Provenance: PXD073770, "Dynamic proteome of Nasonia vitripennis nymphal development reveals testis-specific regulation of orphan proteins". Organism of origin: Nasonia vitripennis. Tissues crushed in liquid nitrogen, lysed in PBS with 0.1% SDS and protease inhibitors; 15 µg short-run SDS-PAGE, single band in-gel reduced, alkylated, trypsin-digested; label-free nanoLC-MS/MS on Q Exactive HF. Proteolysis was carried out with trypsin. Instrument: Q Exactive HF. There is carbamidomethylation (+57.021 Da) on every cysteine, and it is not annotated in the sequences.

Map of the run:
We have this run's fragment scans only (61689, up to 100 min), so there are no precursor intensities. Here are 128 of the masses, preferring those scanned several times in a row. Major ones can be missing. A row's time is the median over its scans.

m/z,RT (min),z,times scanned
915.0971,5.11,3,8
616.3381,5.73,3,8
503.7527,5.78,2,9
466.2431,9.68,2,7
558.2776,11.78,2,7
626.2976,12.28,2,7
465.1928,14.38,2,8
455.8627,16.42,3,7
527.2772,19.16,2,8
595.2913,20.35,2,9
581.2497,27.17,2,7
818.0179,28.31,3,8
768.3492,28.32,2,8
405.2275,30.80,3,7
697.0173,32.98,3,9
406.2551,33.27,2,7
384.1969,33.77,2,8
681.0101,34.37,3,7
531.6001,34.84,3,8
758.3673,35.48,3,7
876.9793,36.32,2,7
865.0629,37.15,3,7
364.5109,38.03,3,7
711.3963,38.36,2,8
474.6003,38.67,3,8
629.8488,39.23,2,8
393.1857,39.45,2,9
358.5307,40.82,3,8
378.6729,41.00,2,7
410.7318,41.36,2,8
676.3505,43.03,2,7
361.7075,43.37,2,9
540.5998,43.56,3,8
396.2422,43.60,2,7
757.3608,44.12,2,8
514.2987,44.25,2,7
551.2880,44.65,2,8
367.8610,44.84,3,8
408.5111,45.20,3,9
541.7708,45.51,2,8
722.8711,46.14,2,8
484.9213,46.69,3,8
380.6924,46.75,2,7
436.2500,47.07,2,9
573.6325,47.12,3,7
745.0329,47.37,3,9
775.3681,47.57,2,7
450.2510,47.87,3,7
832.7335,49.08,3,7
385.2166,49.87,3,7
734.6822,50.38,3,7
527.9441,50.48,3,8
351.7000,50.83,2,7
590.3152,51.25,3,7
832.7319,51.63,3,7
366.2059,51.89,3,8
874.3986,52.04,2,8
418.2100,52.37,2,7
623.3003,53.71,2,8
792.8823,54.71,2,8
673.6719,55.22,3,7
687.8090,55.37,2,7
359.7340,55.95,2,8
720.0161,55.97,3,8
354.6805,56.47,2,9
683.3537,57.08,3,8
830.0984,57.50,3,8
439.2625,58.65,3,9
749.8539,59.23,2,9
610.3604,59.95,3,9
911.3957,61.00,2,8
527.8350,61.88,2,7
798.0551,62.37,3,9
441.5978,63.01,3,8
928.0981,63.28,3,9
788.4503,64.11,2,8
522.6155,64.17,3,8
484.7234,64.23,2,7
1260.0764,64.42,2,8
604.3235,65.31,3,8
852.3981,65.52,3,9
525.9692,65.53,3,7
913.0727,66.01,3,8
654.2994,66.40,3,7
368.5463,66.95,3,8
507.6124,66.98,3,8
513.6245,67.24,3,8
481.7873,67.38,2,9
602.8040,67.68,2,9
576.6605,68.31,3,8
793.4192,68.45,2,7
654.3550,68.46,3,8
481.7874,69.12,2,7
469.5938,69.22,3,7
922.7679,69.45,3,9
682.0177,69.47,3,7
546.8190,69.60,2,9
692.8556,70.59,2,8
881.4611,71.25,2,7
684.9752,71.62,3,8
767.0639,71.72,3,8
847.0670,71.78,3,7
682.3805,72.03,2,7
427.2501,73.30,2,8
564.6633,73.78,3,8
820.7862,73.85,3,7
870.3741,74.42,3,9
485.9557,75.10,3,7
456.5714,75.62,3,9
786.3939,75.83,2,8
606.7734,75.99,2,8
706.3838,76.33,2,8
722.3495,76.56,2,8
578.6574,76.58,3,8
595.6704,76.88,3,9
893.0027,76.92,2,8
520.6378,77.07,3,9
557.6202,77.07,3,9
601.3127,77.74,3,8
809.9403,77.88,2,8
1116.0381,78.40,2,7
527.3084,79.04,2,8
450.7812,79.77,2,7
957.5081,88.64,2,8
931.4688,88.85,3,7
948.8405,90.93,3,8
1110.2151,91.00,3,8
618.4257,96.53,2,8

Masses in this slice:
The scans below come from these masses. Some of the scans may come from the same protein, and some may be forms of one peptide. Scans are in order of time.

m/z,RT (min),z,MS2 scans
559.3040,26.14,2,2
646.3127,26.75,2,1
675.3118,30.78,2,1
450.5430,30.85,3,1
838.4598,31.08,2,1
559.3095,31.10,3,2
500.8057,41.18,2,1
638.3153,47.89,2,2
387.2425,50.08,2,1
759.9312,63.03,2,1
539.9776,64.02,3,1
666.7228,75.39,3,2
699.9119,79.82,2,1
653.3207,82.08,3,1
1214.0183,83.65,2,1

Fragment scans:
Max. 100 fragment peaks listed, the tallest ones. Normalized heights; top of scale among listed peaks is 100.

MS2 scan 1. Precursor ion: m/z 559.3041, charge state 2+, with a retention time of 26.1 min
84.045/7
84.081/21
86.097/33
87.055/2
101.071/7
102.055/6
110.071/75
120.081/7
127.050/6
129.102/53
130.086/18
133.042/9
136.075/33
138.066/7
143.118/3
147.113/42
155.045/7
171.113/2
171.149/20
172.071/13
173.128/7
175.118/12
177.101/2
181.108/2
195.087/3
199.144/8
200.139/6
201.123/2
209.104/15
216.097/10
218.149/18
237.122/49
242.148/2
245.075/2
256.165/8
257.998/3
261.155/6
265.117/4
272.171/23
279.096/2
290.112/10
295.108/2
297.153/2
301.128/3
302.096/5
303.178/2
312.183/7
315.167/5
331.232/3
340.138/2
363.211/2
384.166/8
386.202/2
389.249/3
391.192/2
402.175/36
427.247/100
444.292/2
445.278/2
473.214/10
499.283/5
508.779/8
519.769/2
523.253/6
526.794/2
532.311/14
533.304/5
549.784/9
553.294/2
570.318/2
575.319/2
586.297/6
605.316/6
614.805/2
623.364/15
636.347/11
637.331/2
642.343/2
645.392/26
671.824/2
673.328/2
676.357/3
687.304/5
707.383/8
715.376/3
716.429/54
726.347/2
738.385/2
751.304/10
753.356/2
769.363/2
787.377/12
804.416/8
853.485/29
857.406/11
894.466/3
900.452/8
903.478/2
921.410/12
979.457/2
Match: TYHALSNLAK [99%]
Annotated peaks:
ion	m/z
immonium K-17	84.081
immonium L/I	86.097
immonium N	87.055
immonium H	110.071
y1-18	129.102
y1-17	130.086
immonium Y	136.075
y1	147.113
int(HA-28)	181.108
y2-18	200.139
y2-17	201.123
int(HA)	209.104
y2	218.149
a2	237.122
b2	265.117
int(LSN-18)	297.153
int(YH)	301.128
int(LSN)	315.167
y3	331.232
b3-18	384.166
int(ALSN)	386.202
b3	402.175
y8(2+)	427.247
y4	445.278
b4	473.214
y9(2+)	508.779
y5	532.311
b5	586.297
y6	645.392
b6	673.328
y7	716.429
b7-18	769.363
b7	787.377
y8	853.485
b8	900.452

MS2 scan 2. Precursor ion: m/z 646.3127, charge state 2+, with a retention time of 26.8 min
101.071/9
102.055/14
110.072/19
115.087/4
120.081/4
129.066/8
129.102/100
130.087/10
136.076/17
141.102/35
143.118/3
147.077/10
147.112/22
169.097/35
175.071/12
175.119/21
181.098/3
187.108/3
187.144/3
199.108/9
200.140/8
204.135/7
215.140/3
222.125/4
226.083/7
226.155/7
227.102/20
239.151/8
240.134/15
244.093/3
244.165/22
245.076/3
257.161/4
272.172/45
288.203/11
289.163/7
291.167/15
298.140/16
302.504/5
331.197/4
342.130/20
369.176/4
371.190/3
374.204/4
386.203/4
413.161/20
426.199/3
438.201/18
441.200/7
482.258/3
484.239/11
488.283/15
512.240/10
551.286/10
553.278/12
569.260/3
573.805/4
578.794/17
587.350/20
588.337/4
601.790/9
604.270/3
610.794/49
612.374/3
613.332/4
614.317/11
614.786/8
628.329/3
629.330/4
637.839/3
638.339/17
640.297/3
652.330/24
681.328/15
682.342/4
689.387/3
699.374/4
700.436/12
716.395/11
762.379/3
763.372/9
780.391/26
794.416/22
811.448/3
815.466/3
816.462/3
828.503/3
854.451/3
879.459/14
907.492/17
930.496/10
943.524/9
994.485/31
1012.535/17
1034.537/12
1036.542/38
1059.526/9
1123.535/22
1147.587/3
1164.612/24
Match: APEDVQTIM(ox)SGK [99%]
Annotated peaks:
ion	m/z
immonium Q	101.071
immonium E	102.055
y1-18	129.102
y1-17	130.087
a2	141.102
y1	147.112
b2	169.097
y2-17	187.108
y2	204.135
y3	291.167
b3	298.140
int(PED)	342.130
y4-64	374.204
b4	413.161
y4	438.201
int(PEDV)	441.200
a5	484.239
b5	512.240
y5	551.286
int(PEDVQ)	569.260
y11-64(2+)	578.794
y6-64	588.337
y11-18(2+)	601.790
y11(2+)	610.794
prec-64(2+)	614.317
b6	640.297
y6	652.330
y7-64	716.395
y7-18	762.379
y7-17	763.372
y7	780.391
y8-64	815.466
y8	879.459
y9	994.485
y10-64	1059.526
y10	1123.535
Looks chimeric with: KQELLQSYQR, 2+, precursor 646.85. Ions: y1 175.119, b2 257.161, b3 386.203, b5 612.374, y5 681.328, y6 794.416, y8 1036.542

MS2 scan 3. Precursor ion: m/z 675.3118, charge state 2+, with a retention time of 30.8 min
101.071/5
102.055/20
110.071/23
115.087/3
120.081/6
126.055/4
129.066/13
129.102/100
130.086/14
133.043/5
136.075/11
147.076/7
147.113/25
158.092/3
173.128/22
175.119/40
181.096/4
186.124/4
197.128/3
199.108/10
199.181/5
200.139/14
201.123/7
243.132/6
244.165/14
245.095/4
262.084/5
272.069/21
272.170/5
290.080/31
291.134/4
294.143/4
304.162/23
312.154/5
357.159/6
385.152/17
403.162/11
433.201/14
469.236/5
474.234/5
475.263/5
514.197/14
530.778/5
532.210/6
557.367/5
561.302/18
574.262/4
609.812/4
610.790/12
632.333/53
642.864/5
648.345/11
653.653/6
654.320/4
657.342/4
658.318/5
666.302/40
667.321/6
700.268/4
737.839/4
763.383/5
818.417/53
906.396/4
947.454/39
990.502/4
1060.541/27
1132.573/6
Match: ECIEWAKEER [99%]
Annotated peaks:
ion	m/z
a1	102.055
immonium C(cam)	133.043
y1-17	158.092
y1	175.119
int(AK)	200.139
int(IE)	243.132
a2	262.084
b2-18	272.069
b2	290.080
y2	304.162
b3-18	385.152
b3	403.162
y3	433.201
y7(2+)	474.234
b4-18	514.197
y8(2+)	530.778
b4	532.210
y4	561.302
y9(2+)	610.790
y5	632.333
prec-18(2+)	666.302
b5-18	700.268
y6	818.417
y7	947.454
y8	1060.541

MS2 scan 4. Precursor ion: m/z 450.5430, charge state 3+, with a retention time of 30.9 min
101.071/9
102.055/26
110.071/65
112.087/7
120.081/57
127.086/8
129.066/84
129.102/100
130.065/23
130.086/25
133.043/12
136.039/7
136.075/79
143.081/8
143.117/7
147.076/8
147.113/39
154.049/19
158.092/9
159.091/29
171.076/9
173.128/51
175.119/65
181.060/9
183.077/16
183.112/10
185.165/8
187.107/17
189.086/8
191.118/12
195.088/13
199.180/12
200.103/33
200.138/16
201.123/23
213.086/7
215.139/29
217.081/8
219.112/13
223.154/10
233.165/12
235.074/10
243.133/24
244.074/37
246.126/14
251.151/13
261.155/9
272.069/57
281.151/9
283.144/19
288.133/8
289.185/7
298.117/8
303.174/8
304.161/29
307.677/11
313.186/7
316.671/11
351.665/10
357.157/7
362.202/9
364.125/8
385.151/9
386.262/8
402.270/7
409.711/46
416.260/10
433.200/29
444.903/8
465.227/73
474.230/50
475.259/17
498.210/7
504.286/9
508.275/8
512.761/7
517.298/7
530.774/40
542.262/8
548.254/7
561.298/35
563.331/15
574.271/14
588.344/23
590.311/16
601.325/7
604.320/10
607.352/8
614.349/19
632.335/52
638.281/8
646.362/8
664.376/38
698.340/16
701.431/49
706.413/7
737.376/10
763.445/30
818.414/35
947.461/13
Same neutral mass as scan 3, in a different charge state and at about the same time. The peaks in common include that scan's y2, y3, y4, y5, y6, y7, y7(2+) and y8(2+).
Match: ECIEWAKEER [99%]
Annotated peaks:
ion	m/z
a1	102.055
immonium R-17	112.087
immonium C(cam)	133.043
y1-17	158.092
immonium W	159.091
y1	175.119
b2-18	272.069
y4(2+)	281.151
y2	304.161
y5(2+)	316.671
b3-18	385.151
y6(2+)	409.711
y3	433.200
y7-18(2+)	465.227
y7(2+)	474.230
y8(2+)	530.774
y4	561.298
y5	632.335
y6	818.414
y7	947.461
Looks chimeric with: AQLINSVR, 2+, precursor 450.77. Ions: b2 200.103, b3 313.186, y4 475.259, y5 588.344, y6 701.431

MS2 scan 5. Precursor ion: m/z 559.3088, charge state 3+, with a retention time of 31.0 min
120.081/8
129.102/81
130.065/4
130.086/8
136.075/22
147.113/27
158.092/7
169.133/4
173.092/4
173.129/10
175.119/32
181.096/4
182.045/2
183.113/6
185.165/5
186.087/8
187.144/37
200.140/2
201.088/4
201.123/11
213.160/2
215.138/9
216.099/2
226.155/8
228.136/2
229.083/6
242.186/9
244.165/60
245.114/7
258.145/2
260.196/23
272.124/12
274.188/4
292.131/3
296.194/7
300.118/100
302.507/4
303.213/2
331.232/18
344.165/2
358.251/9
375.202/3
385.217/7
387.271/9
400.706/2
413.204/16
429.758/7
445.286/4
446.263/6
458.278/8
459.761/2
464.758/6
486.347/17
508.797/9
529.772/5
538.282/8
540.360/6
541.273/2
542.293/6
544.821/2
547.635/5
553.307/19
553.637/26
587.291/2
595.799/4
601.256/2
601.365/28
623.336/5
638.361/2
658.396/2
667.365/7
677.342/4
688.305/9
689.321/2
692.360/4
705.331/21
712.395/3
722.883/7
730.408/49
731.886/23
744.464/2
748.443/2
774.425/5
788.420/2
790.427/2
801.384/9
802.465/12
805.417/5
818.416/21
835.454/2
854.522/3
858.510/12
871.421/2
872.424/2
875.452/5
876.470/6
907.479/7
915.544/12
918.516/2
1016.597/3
Match: QYRQELKEDVIVR [99%]
Annotated peaks:
ion	m/z
immonium Y	136.075
y1-17	158.092
y1	175.119
y2	274.188
b2	292.131
b5-18(2+)	344.165
y3	387.271
b6-18(2+)	400.706
y7(2+)	429.758
b7-18(2+)	464.758
y4	486.347
b8-17(2+)	529.772
b8(2+)	538.282
prec-18(3+)	553.307
prec-17(3+)	553.637
b9-17(2+)	587.291
b9(2+)	595.799
y5	601.365
a5	677.342
b5-17	688.305
b5	705.331
y6-18	712.395
y6	730.408
y12(2+)	774.425
a6	790.427
b6-17	801.384
b6	818.416
y7	858.510

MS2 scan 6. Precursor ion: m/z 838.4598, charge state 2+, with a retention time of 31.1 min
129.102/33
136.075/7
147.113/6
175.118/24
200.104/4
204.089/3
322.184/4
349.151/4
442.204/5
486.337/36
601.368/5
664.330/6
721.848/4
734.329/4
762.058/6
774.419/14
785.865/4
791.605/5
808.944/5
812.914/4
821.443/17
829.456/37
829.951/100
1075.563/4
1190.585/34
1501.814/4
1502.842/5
Same neutral mass as scan 5, in a different charge state and at about the same time. Recurring here: scan 5's y1, y4, y5 and y12(2+).
Match: QYRQELKEDVIVR [90%]
Annotated peaks:
ion	m/z
immonium Y	136.075
y1	175.118
y4	486.337
y5	601.368
y12(2+)	774.419
prec-18(2+)	829.456
prec-17(2+)	829.951
b8	1075.563
b9	1190.585
b12	1501.814

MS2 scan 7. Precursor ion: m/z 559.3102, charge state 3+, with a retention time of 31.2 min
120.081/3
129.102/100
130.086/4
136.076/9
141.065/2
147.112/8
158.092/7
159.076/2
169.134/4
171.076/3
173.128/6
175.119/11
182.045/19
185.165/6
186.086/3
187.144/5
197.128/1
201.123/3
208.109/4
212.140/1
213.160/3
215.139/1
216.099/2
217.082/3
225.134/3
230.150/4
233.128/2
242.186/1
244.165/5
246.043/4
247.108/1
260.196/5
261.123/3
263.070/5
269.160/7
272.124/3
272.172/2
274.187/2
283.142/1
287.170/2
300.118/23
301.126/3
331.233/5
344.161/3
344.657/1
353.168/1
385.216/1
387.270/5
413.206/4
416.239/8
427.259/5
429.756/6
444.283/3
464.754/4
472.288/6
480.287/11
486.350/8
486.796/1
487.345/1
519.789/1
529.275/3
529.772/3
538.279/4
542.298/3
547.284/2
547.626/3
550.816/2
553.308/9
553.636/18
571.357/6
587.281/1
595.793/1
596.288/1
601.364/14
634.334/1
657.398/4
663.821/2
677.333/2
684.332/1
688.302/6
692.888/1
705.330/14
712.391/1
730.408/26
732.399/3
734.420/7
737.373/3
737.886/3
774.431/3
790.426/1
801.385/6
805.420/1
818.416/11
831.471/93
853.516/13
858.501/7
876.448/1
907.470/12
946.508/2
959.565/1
Same neutral mass as scan 6, in a different charge state and at about the same time. Recurring here: scan 6's y1, y5 and y12(2+).
Match: QYRQELKEDVIVR [99%]
Annotated peaks:
ion	m/z
immonium Y	136.076
y1-17	158.092
y1	175.119
y2	274.187
b5-18(2+)	344.161
b5-17(2+)	344.657
b5(2+)	353.168
y3	387.270
y7(2+)	429.756
b7-18(2+)	464.754
b8-18(2+)	529.275
b8-17(2+)	529.772
b8(2+)	538.279
y9-17(2+)	542.298
y9(2+)	550.816
prec-18(3+)	553.308
prec-17(3+)	553.636
b9-17(2+)	587.281
b9(2+)	595.793
y5	601.364
a5	677.333
b5-17	688.302
b5	705.330
y6-18	712.391
y6	730.408
y12(2+)	774.431
b6-17	801.385
b6	818.416
y7	858.501
b7	946.508
Looks chimeric with: GTKPYVSLPR, 2+, precursor 559.32. Ions: b2 159.076, y2 272.172, b3 287.170, y4 472.288, b5 547.284, y5 571.357, y6 734.420, y7 831.471, y8 959.565

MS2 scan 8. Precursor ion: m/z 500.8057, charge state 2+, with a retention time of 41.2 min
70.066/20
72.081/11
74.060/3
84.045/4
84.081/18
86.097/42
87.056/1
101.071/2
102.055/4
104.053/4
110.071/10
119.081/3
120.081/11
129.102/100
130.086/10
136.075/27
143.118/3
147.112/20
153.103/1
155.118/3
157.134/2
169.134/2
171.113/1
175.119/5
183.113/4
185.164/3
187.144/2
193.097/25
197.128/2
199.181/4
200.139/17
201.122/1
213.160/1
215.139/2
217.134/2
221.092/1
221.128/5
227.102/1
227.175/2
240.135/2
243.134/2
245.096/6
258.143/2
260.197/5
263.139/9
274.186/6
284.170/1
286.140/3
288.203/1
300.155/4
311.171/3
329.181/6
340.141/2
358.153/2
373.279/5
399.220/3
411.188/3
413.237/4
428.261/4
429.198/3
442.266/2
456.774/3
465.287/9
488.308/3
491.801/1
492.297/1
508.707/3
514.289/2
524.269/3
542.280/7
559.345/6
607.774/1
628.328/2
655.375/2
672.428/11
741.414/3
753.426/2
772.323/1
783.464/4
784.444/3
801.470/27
Match: AKELADLIK [99%]
Annotated peaks:
ion	m/z
immonium E-18	84.045
immonium K-17	84.081
immonium L/I	86.097
immonium E	102.055
y1-18	129.102
y1-17	130.086
y1	147.112
b2-17	183.113
b2	200.139
y2	260.197
int(LAD)	300.155
b3-18	311.171
b3	329.181
y3	373.279
int(LADL)	413.237
int(ELAD)	429.198
b4	442.266
y8-17(2+)	456.774
y8(2+)	465.287
y4	488.308
prec-18(2+)	491.801
prec-17(2+)	492.297
y5	559.345
b6	628.328
y6	672.428
b7	741.414
y7-18	783.464
y7-17	784.444
y7	801.470

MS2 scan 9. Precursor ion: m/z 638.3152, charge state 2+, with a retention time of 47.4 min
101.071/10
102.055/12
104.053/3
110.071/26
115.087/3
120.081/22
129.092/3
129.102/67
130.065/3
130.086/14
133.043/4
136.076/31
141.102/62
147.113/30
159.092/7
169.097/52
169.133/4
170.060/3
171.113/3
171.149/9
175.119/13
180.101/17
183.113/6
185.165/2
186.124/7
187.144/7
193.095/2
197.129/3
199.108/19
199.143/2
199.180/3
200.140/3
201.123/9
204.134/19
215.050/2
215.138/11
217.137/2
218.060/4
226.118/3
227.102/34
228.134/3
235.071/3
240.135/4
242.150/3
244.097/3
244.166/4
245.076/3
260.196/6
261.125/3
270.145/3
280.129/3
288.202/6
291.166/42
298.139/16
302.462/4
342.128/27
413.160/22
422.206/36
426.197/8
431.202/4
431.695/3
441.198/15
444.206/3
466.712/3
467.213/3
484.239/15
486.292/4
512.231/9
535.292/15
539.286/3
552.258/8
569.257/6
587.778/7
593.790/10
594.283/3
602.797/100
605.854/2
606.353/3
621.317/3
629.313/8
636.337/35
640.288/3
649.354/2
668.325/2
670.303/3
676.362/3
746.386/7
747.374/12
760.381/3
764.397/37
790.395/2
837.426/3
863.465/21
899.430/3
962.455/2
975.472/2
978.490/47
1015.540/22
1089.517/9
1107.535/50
Compared with scan 2, the neutral mass is about 15.99 Da lighter. Recurring here: scan 2's b2, b3, b5, b6, y1, y2 and y3. Moved by the same mass: that scan's y4 to 422.206, y5 to 535.292, y6 to 636.337, y7 to 764.397, y8 to 863.465.
Match: APEDVQTIMSGK [99%]
Annotated peaks:
ion	m/z
immonium Q	101.071
immonium E	102.055
immonium M	104.053
y1-18	129.102
y1-17	130.086
a2	141.102
y1	147.113
b2	169.097
y2-18	186.124
int(TI-28)	187.144
int(TI-18)	197.129
int(PE-28)	199.108
int(VQ-28)	200.140
y2	204.134
int(TI)	215.138
int(PE)	227.102
int(VQ)	228.134
int(ED)	245.076
a3	270.145
b3-18	280.129
y3	291.166
b3	298.139
int(PED)	342.128
y4	422.206
int(PEDV)	441.198
int(DVQT)	444.206
a5	484.239
b5	512.231
y5	535.292
int(PEDVQ)	569.257
y11-18(2+)	593.790
y11-17(2+)	594.283
y11(2+)	602.797
prec-18(2+)	629.313
y6	636.337
b6	640.288
int(PEDVQT)	670.303
y7-18	746.386
y7-17	747.374
y7	764.397
y8	863.465
y9	978.490
y10-18	1089.517
y10	1107.535

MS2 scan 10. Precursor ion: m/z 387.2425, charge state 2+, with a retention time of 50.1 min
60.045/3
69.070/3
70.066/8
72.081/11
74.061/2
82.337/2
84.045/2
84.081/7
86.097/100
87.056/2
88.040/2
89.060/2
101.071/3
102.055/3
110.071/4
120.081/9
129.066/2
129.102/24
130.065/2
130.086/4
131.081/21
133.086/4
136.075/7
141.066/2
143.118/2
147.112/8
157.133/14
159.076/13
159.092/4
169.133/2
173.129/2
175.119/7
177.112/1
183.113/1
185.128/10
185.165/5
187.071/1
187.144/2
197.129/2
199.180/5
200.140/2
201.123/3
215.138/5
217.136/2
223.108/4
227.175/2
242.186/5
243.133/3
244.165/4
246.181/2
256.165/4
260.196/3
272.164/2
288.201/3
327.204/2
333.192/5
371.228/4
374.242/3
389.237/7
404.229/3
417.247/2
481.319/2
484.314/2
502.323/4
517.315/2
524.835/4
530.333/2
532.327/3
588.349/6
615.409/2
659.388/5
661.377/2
Match: SALLKEL [85%]
Annotated peaks:
ion	m/z
a1	60.045
immonium E-18	84.045
immonium K-17	84.081
immonium L/I	86.097
immonium E	102.055
a2	131.081
b2-18	141.066
int(AL-28)	157.133
b2	159.076
int(AL)	185.128
int(LL-28)	199.180
int(LL)	227.175
int(LK)	242.186
y2-18	243.133
a3	244.165
b3	272.164
y3-18	371.228
y3	389.237
y4-18	484.314
y4	502.323
y5	615.409

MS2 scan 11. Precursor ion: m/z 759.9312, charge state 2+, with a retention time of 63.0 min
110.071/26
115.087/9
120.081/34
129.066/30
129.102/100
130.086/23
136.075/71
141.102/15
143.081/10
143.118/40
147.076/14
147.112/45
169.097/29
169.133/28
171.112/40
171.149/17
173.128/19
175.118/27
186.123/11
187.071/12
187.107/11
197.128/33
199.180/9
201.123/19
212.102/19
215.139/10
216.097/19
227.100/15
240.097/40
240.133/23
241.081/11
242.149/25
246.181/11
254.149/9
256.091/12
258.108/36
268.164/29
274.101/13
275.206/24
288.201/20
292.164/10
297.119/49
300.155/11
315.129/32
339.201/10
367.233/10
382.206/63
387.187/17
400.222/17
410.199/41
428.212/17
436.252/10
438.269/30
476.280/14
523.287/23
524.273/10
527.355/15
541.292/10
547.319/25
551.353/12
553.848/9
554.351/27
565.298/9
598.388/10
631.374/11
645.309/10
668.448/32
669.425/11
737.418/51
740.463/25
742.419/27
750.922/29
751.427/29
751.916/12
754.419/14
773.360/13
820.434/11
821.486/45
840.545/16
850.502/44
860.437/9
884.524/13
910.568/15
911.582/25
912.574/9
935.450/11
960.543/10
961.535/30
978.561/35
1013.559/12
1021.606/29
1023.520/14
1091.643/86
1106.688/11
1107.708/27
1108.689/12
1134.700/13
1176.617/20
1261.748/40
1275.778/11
Match: EQGILQLGELYKK [99%]
Annotated peaks:
ion	m/z
y1-18	129.102
y1-17	130.086
immonium Y	136.075
y1	147.112
b2-18	240.097
b2-17	241.081
b2	258.108
y2	275.206
b3-18	297.119
int(LGE)	300.155
b3	315.129
b4-18	410.199
b4	428.212
y3	438.269
b5-18	523.287
b5-17	524.273
b5	541.292
y4	551.353
y11(2+)	631.374
y6	737.418
prec-18(2+)	750.922
prec-18(2+) iso1	751.427
y7	850.502
y8-18	960.543
y8-17	961.535
y8	978.561
y9	1091.643
y11	1261.748
Looks chimeric with: AVAPAPVAVAAAPAIVK, 2+, precursor 758.47. Ions: b2 171.112, b3 242.149, y2 246.181, b4 339.201, y5 527.355, y6 598.388, y7 669.425, y8 740.463, y10 910.568, y12 1106.688

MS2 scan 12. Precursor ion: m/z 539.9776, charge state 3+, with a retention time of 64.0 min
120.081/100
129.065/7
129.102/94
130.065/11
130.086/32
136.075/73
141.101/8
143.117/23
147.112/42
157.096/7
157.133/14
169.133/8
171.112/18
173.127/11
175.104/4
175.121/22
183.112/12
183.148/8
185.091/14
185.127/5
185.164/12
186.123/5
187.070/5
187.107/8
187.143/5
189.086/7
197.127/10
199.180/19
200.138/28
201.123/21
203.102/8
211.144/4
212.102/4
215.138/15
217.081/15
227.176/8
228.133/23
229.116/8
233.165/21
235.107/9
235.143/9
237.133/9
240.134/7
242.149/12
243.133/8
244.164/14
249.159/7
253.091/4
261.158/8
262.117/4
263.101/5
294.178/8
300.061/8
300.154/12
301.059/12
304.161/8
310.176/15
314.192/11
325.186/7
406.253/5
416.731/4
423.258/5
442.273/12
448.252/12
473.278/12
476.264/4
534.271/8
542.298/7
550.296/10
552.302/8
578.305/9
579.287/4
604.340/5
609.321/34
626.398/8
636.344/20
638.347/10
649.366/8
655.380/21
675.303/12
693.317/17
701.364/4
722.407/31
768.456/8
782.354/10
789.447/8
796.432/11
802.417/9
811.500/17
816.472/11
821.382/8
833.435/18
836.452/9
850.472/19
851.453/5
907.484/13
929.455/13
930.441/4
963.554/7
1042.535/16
Match: VKEQGILQLGELYK [99%]
Annotated peaks:
ion	m/z
y1-18	129.102
y1-17	130.086
immonium Y	136.075
y1	147.112
b2-17	211.144
int(LGE)	300.154
y2	310.176
y7-18(2+)	416.731
y3	423.258
y8-18(2+)	473.278
b5	542.298
y4	552.302
y5	609.321
b6-17	638.347
b6	655.380
y6	722.407
b7	768.456
y7-17	833.435
y7	850.472
y8	963.554

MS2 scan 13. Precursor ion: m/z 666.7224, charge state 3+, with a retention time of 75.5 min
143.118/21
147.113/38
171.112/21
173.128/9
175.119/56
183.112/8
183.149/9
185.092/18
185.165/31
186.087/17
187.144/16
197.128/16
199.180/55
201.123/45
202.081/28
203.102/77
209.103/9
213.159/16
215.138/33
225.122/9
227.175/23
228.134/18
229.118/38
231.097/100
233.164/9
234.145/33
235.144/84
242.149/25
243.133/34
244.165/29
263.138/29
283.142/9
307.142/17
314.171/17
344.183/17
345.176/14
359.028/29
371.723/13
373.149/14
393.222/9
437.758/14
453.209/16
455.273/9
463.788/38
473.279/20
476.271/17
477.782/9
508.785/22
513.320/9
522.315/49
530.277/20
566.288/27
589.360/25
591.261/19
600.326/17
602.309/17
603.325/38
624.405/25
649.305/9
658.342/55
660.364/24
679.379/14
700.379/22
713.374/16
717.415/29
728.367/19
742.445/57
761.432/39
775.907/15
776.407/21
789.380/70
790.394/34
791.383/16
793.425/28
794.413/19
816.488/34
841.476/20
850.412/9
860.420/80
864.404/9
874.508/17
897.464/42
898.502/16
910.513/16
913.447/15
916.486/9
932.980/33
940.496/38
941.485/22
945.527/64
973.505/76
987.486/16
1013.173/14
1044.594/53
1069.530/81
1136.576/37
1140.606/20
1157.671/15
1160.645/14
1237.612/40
Match: KLDDKQLLVEVQLLESK [90%]
Annotated peaks:
ion	m/z
y1	147.113
y2	234.145
y3-18	345.176
y4	476.271
b8(2+)	477.782
y5	589.360
b5	600.326
y6-17	700.379
y6	717.415
y7	816.488
b7	841.476
b15-17(2+)	874.508
y8	945.527
y9	1044.594
y10	1157.671
Looks chimeric with: TEIEAAM(ox)TYLAMGAHFAR, 3+, precursor 666.98. Ions: y1 175.119, b2 231.097, b3 344.183, y3 393.222, y6 658.342, y7 789.380, y8 860.420, y9 973.505, y11 1237.612

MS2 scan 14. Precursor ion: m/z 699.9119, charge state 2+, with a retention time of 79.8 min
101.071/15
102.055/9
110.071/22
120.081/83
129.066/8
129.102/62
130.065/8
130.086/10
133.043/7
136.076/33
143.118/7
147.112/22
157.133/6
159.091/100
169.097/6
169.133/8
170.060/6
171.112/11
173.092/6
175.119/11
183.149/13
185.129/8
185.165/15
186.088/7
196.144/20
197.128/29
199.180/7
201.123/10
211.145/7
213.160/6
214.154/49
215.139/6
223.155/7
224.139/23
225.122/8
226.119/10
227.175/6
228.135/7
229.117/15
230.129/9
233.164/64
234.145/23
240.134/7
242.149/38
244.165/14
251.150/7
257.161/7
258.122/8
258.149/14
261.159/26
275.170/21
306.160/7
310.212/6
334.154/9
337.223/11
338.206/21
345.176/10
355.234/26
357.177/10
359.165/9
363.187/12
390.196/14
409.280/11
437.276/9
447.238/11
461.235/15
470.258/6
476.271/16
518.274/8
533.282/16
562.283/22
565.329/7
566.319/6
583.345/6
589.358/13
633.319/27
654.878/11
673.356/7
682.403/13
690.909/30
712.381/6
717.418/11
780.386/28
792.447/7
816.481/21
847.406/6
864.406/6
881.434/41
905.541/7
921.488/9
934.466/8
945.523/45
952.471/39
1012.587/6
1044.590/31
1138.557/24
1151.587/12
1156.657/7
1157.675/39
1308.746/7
Against scan 13, the neutral mass is about 599.34 Da lighter. Recurring here: that scan's y2, y4, y5, y6, y7, y8, y9 and y10.
Match: QLLVEVQLLESK [99%]
Annotated peaks:
ion	m/z
a1	101.071
immonium E	102.055
y1-18	129.102
y1-17	130.086
y1	147.112
a2	214.154
b2-18	224.139
b2-17	225.122
y2	234.145
b2	242.149
b3-18	337.223
b3-17	338.206
y3-18	345.176
b3	355.234
int(EVQ)	357.177
y3	363.187
b4-17	437.276
int(EVQL)	470.258
y4	476.271
b5-18	565.329
b5-17	566.319
b5	583.345
y5	589.358
prec-18(2+)	690.909
y6	717.418
y7	816.481
b8-18	905.541
y8	945.523
y9	1044.590
y10	1157.675
Looks chimeric with: LFWATFATADQK, 2+, precursor 699.86. Ions: b2 261.159, y2 275.170, y3 390.196, b3 447.238, y4 461.235, b4 518.274, y5 562.283, y6 633.319, y7 780.386, y8 881.434, y9 952.471, y10 1138.557

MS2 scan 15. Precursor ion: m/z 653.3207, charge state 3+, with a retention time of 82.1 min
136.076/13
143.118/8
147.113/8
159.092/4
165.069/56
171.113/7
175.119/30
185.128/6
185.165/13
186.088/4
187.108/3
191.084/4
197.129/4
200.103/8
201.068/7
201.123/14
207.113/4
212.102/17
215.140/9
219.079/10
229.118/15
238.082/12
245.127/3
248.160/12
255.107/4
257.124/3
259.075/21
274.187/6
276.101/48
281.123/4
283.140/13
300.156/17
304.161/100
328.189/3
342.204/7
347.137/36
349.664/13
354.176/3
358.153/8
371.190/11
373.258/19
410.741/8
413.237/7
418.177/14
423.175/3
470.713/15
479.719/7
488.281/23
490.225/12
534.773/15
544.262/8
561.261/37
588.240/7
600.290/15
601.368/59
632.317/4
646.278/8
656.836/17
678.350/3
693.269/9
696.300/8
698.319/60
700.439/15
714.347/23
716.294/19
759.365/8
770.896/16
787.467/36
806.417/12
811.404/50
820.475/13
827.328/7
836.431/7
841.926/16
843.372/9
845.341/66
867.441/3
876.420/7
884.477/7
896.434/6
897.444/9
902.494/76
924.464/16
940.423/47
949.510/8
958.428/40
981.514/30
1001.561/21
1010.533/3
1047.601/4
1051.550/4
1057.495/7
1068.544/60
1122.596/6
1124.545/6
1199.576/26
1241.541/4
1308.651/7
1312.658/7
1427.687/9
Match: M(ox)QAALDLMSGILHAADER [99%]
Annotated peaks:
ion	m/z
int(GI-28)	143.118
int(GI)	171.113
y1	175.119
int(AL)	185.128
int(MS-28)	191.084
int(QA)	200.103
int(MS-18)	201.068
int(LD-28)	201.123
b2-64	212.102
int(MS)	219.079
int(LD)	229.118
b2-17	259.075
b2	276.101
b3-64	283.140
int(ALD)	300.156
y2	304.161
int(LDL)	342.204
b3	347.137
y6(2+)	349.664
b4-64	354.176
int(AALD)	371.190
int(ALDL)	413.237
b4	418.177
y4	490.225
y10(2+)	534.773
y5	561.261
y11(2+)	600.290
b6	646.278
y12(2+)	656.836
y6	698.319
y13(2+)	714.347
b7	759.365
y14(2+)	770.896
y15(2+)	806.417
y7	811.404
y16(2+)	841.926
y17-17(2+)	897.444
y9	981.514
y10	1068.544
y11	1199.576
y12	1312.658
y13	1427.687
Looks chimeric with: GHYTEGAELVDSVLDVVR, 3+, precursor 653.67. Ions: y2 274.187, b3 358.153, y3 373.258, y4 488.281, b5 588.240, y5 601.368, b7 716.294, y7 787.467, b8 845.341, y8 902.494, b9 958.428, y9 1001.561, b10 1057.495

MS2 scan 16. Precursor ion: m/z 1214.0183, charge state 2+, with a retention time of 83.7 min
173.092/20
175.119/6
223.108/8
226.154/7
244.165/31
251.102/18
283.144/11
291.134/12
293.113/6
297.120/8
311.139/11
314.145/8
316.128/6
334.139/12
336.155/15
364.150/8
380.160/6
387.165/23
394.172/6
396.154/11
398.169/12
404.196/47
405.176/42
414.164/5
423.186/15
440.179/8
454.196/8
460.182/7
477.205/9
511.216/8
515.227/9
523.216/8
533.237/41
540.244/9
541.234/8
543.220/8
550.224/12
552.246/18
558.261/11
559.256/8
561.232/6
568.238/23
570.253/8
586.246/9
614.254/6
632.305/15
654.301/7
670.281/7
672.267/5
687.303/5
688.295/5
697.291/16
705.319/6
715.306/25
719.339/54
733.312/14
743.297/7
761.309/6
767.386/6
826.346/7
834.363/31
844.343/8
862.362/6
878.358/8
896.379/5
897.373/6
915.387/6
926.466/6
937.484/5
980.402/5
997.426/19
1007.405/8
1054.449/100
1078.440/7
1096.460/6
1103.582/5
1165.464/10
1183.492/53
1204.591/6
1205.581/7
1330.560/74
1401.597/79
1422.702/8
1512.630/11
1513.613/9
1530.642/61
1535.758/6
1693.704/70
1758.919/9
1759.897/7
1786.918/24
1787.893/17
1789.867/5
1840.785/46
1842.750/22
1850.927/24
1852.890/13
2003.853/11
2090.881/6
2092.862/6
Match: TAYSYFYEAFEGYDSVECPK via the M+1 peak [99%]
Annotated peaks:
ion	m/z
b2	173.092
int(YS-28)	223.108
y2-18	226.154
y2	244.165
int(YS)	251.102
int(YF-28)	283.144
int(YE)	293.113
int(YF)	311.139
int(FEG-18)	316.128
int(FEG)	334.139
b3	336.155
int(YEA)	364.150
int(SYF-18)	380.160
y3-17	387.165
int(YSY-18)	396.154
int(SYF)	398.169
y3	404.196
b4-18	405.176
int(YSY)	414.164
b4	423.186
int(FYE)	440.179
int(FYEA)	511.216
y4-18	515.227
y4	533.237
int(YSYF)	561.232
b5-18	568.238
b5	586.246
y5	632.305
a6	705.319
b6-18	715.306
y6	719.339
b6	733.312
y7	834.363
b7	896.379
y8-17	980.402
y8	997.426
b8-18	1007.405
y9	1054.449
b9-18	1078.440
b9	1096.460
y10	1183.492
y11	1330.560
y12	1401.597
y13-18	1512.630
y13-17	1513.613
y13	1530.642
y14	1693.704
y15	1840.785
y17	2090.881

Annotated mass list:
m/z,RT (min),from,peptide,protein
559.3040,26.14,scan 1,TYHALSNLAK,PCI domain-containing protein (A0A7M6UV03)
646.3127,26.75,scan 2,APEDVQTIM(ox)SGK,PCI domain-containing protein (A0A7M6UV03)
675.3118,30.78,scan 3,ECIEWAKEER,PCI domain-containing protein (A0A7M6UV03)
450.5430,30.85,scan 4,ECIEWAKEER,PCI domain-containing protein (A0A7M6UV03)
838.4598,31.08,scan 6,QYRQELKEDVIVR,PCI domain-containing protein (A0A7M6UV03)
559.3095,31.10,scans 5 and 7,QYRQELKEDVIVR,PCI domain-containing protein (A0A7M6UV03)
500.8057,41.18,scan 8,AKELADLIK,PCI domain-containing protein (A0A7M6UV03)
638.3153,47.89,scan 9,APEDVQTIMSGK,PCI domain-containing protein (A0A7M6UV03)
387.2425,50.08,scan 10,SALLKEL,PCI domain-containing protein (A0A7M6UV03)
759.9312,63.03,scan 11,EQGILQLGELYKK,PCI domain-containing protein (A0A7M6UV03)
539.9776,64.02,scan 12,VKEQGILQLGELYK,PCI domain-containing protein (A0A7M6UV03)
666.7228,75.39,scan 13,KLDDKQLLVEVQLLESK,PCI domain-containing protein (A0A7M6UV03)
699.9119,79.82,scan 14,QLLVEVQLLESK,PCI domain-containing protein (A0A7M6UV03)
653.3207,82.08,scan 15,M(ox)QAALDLMSGILHAADER,PCI domain-containing protein (A0A7M6UV03)
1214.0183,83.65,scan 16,TAYSYFYEAFEGYDSVECPK via the M+1 peak,PCI domain-containing protein (A0A7M6UV03)

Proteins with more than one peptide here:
- Scans 1, 2, 3, 4, 5, 6, 7, 8, 9, 10, 11, 12, 13, 14, 15 and 16: 12 peptides of PCI domain-containing protein (A0A7M6UV03). These scans cover residues 46-60, 64-72, 113-122, 152-158, 160-186, 207-224, 228-247, 264-275 and 309-321 of its 423 residues.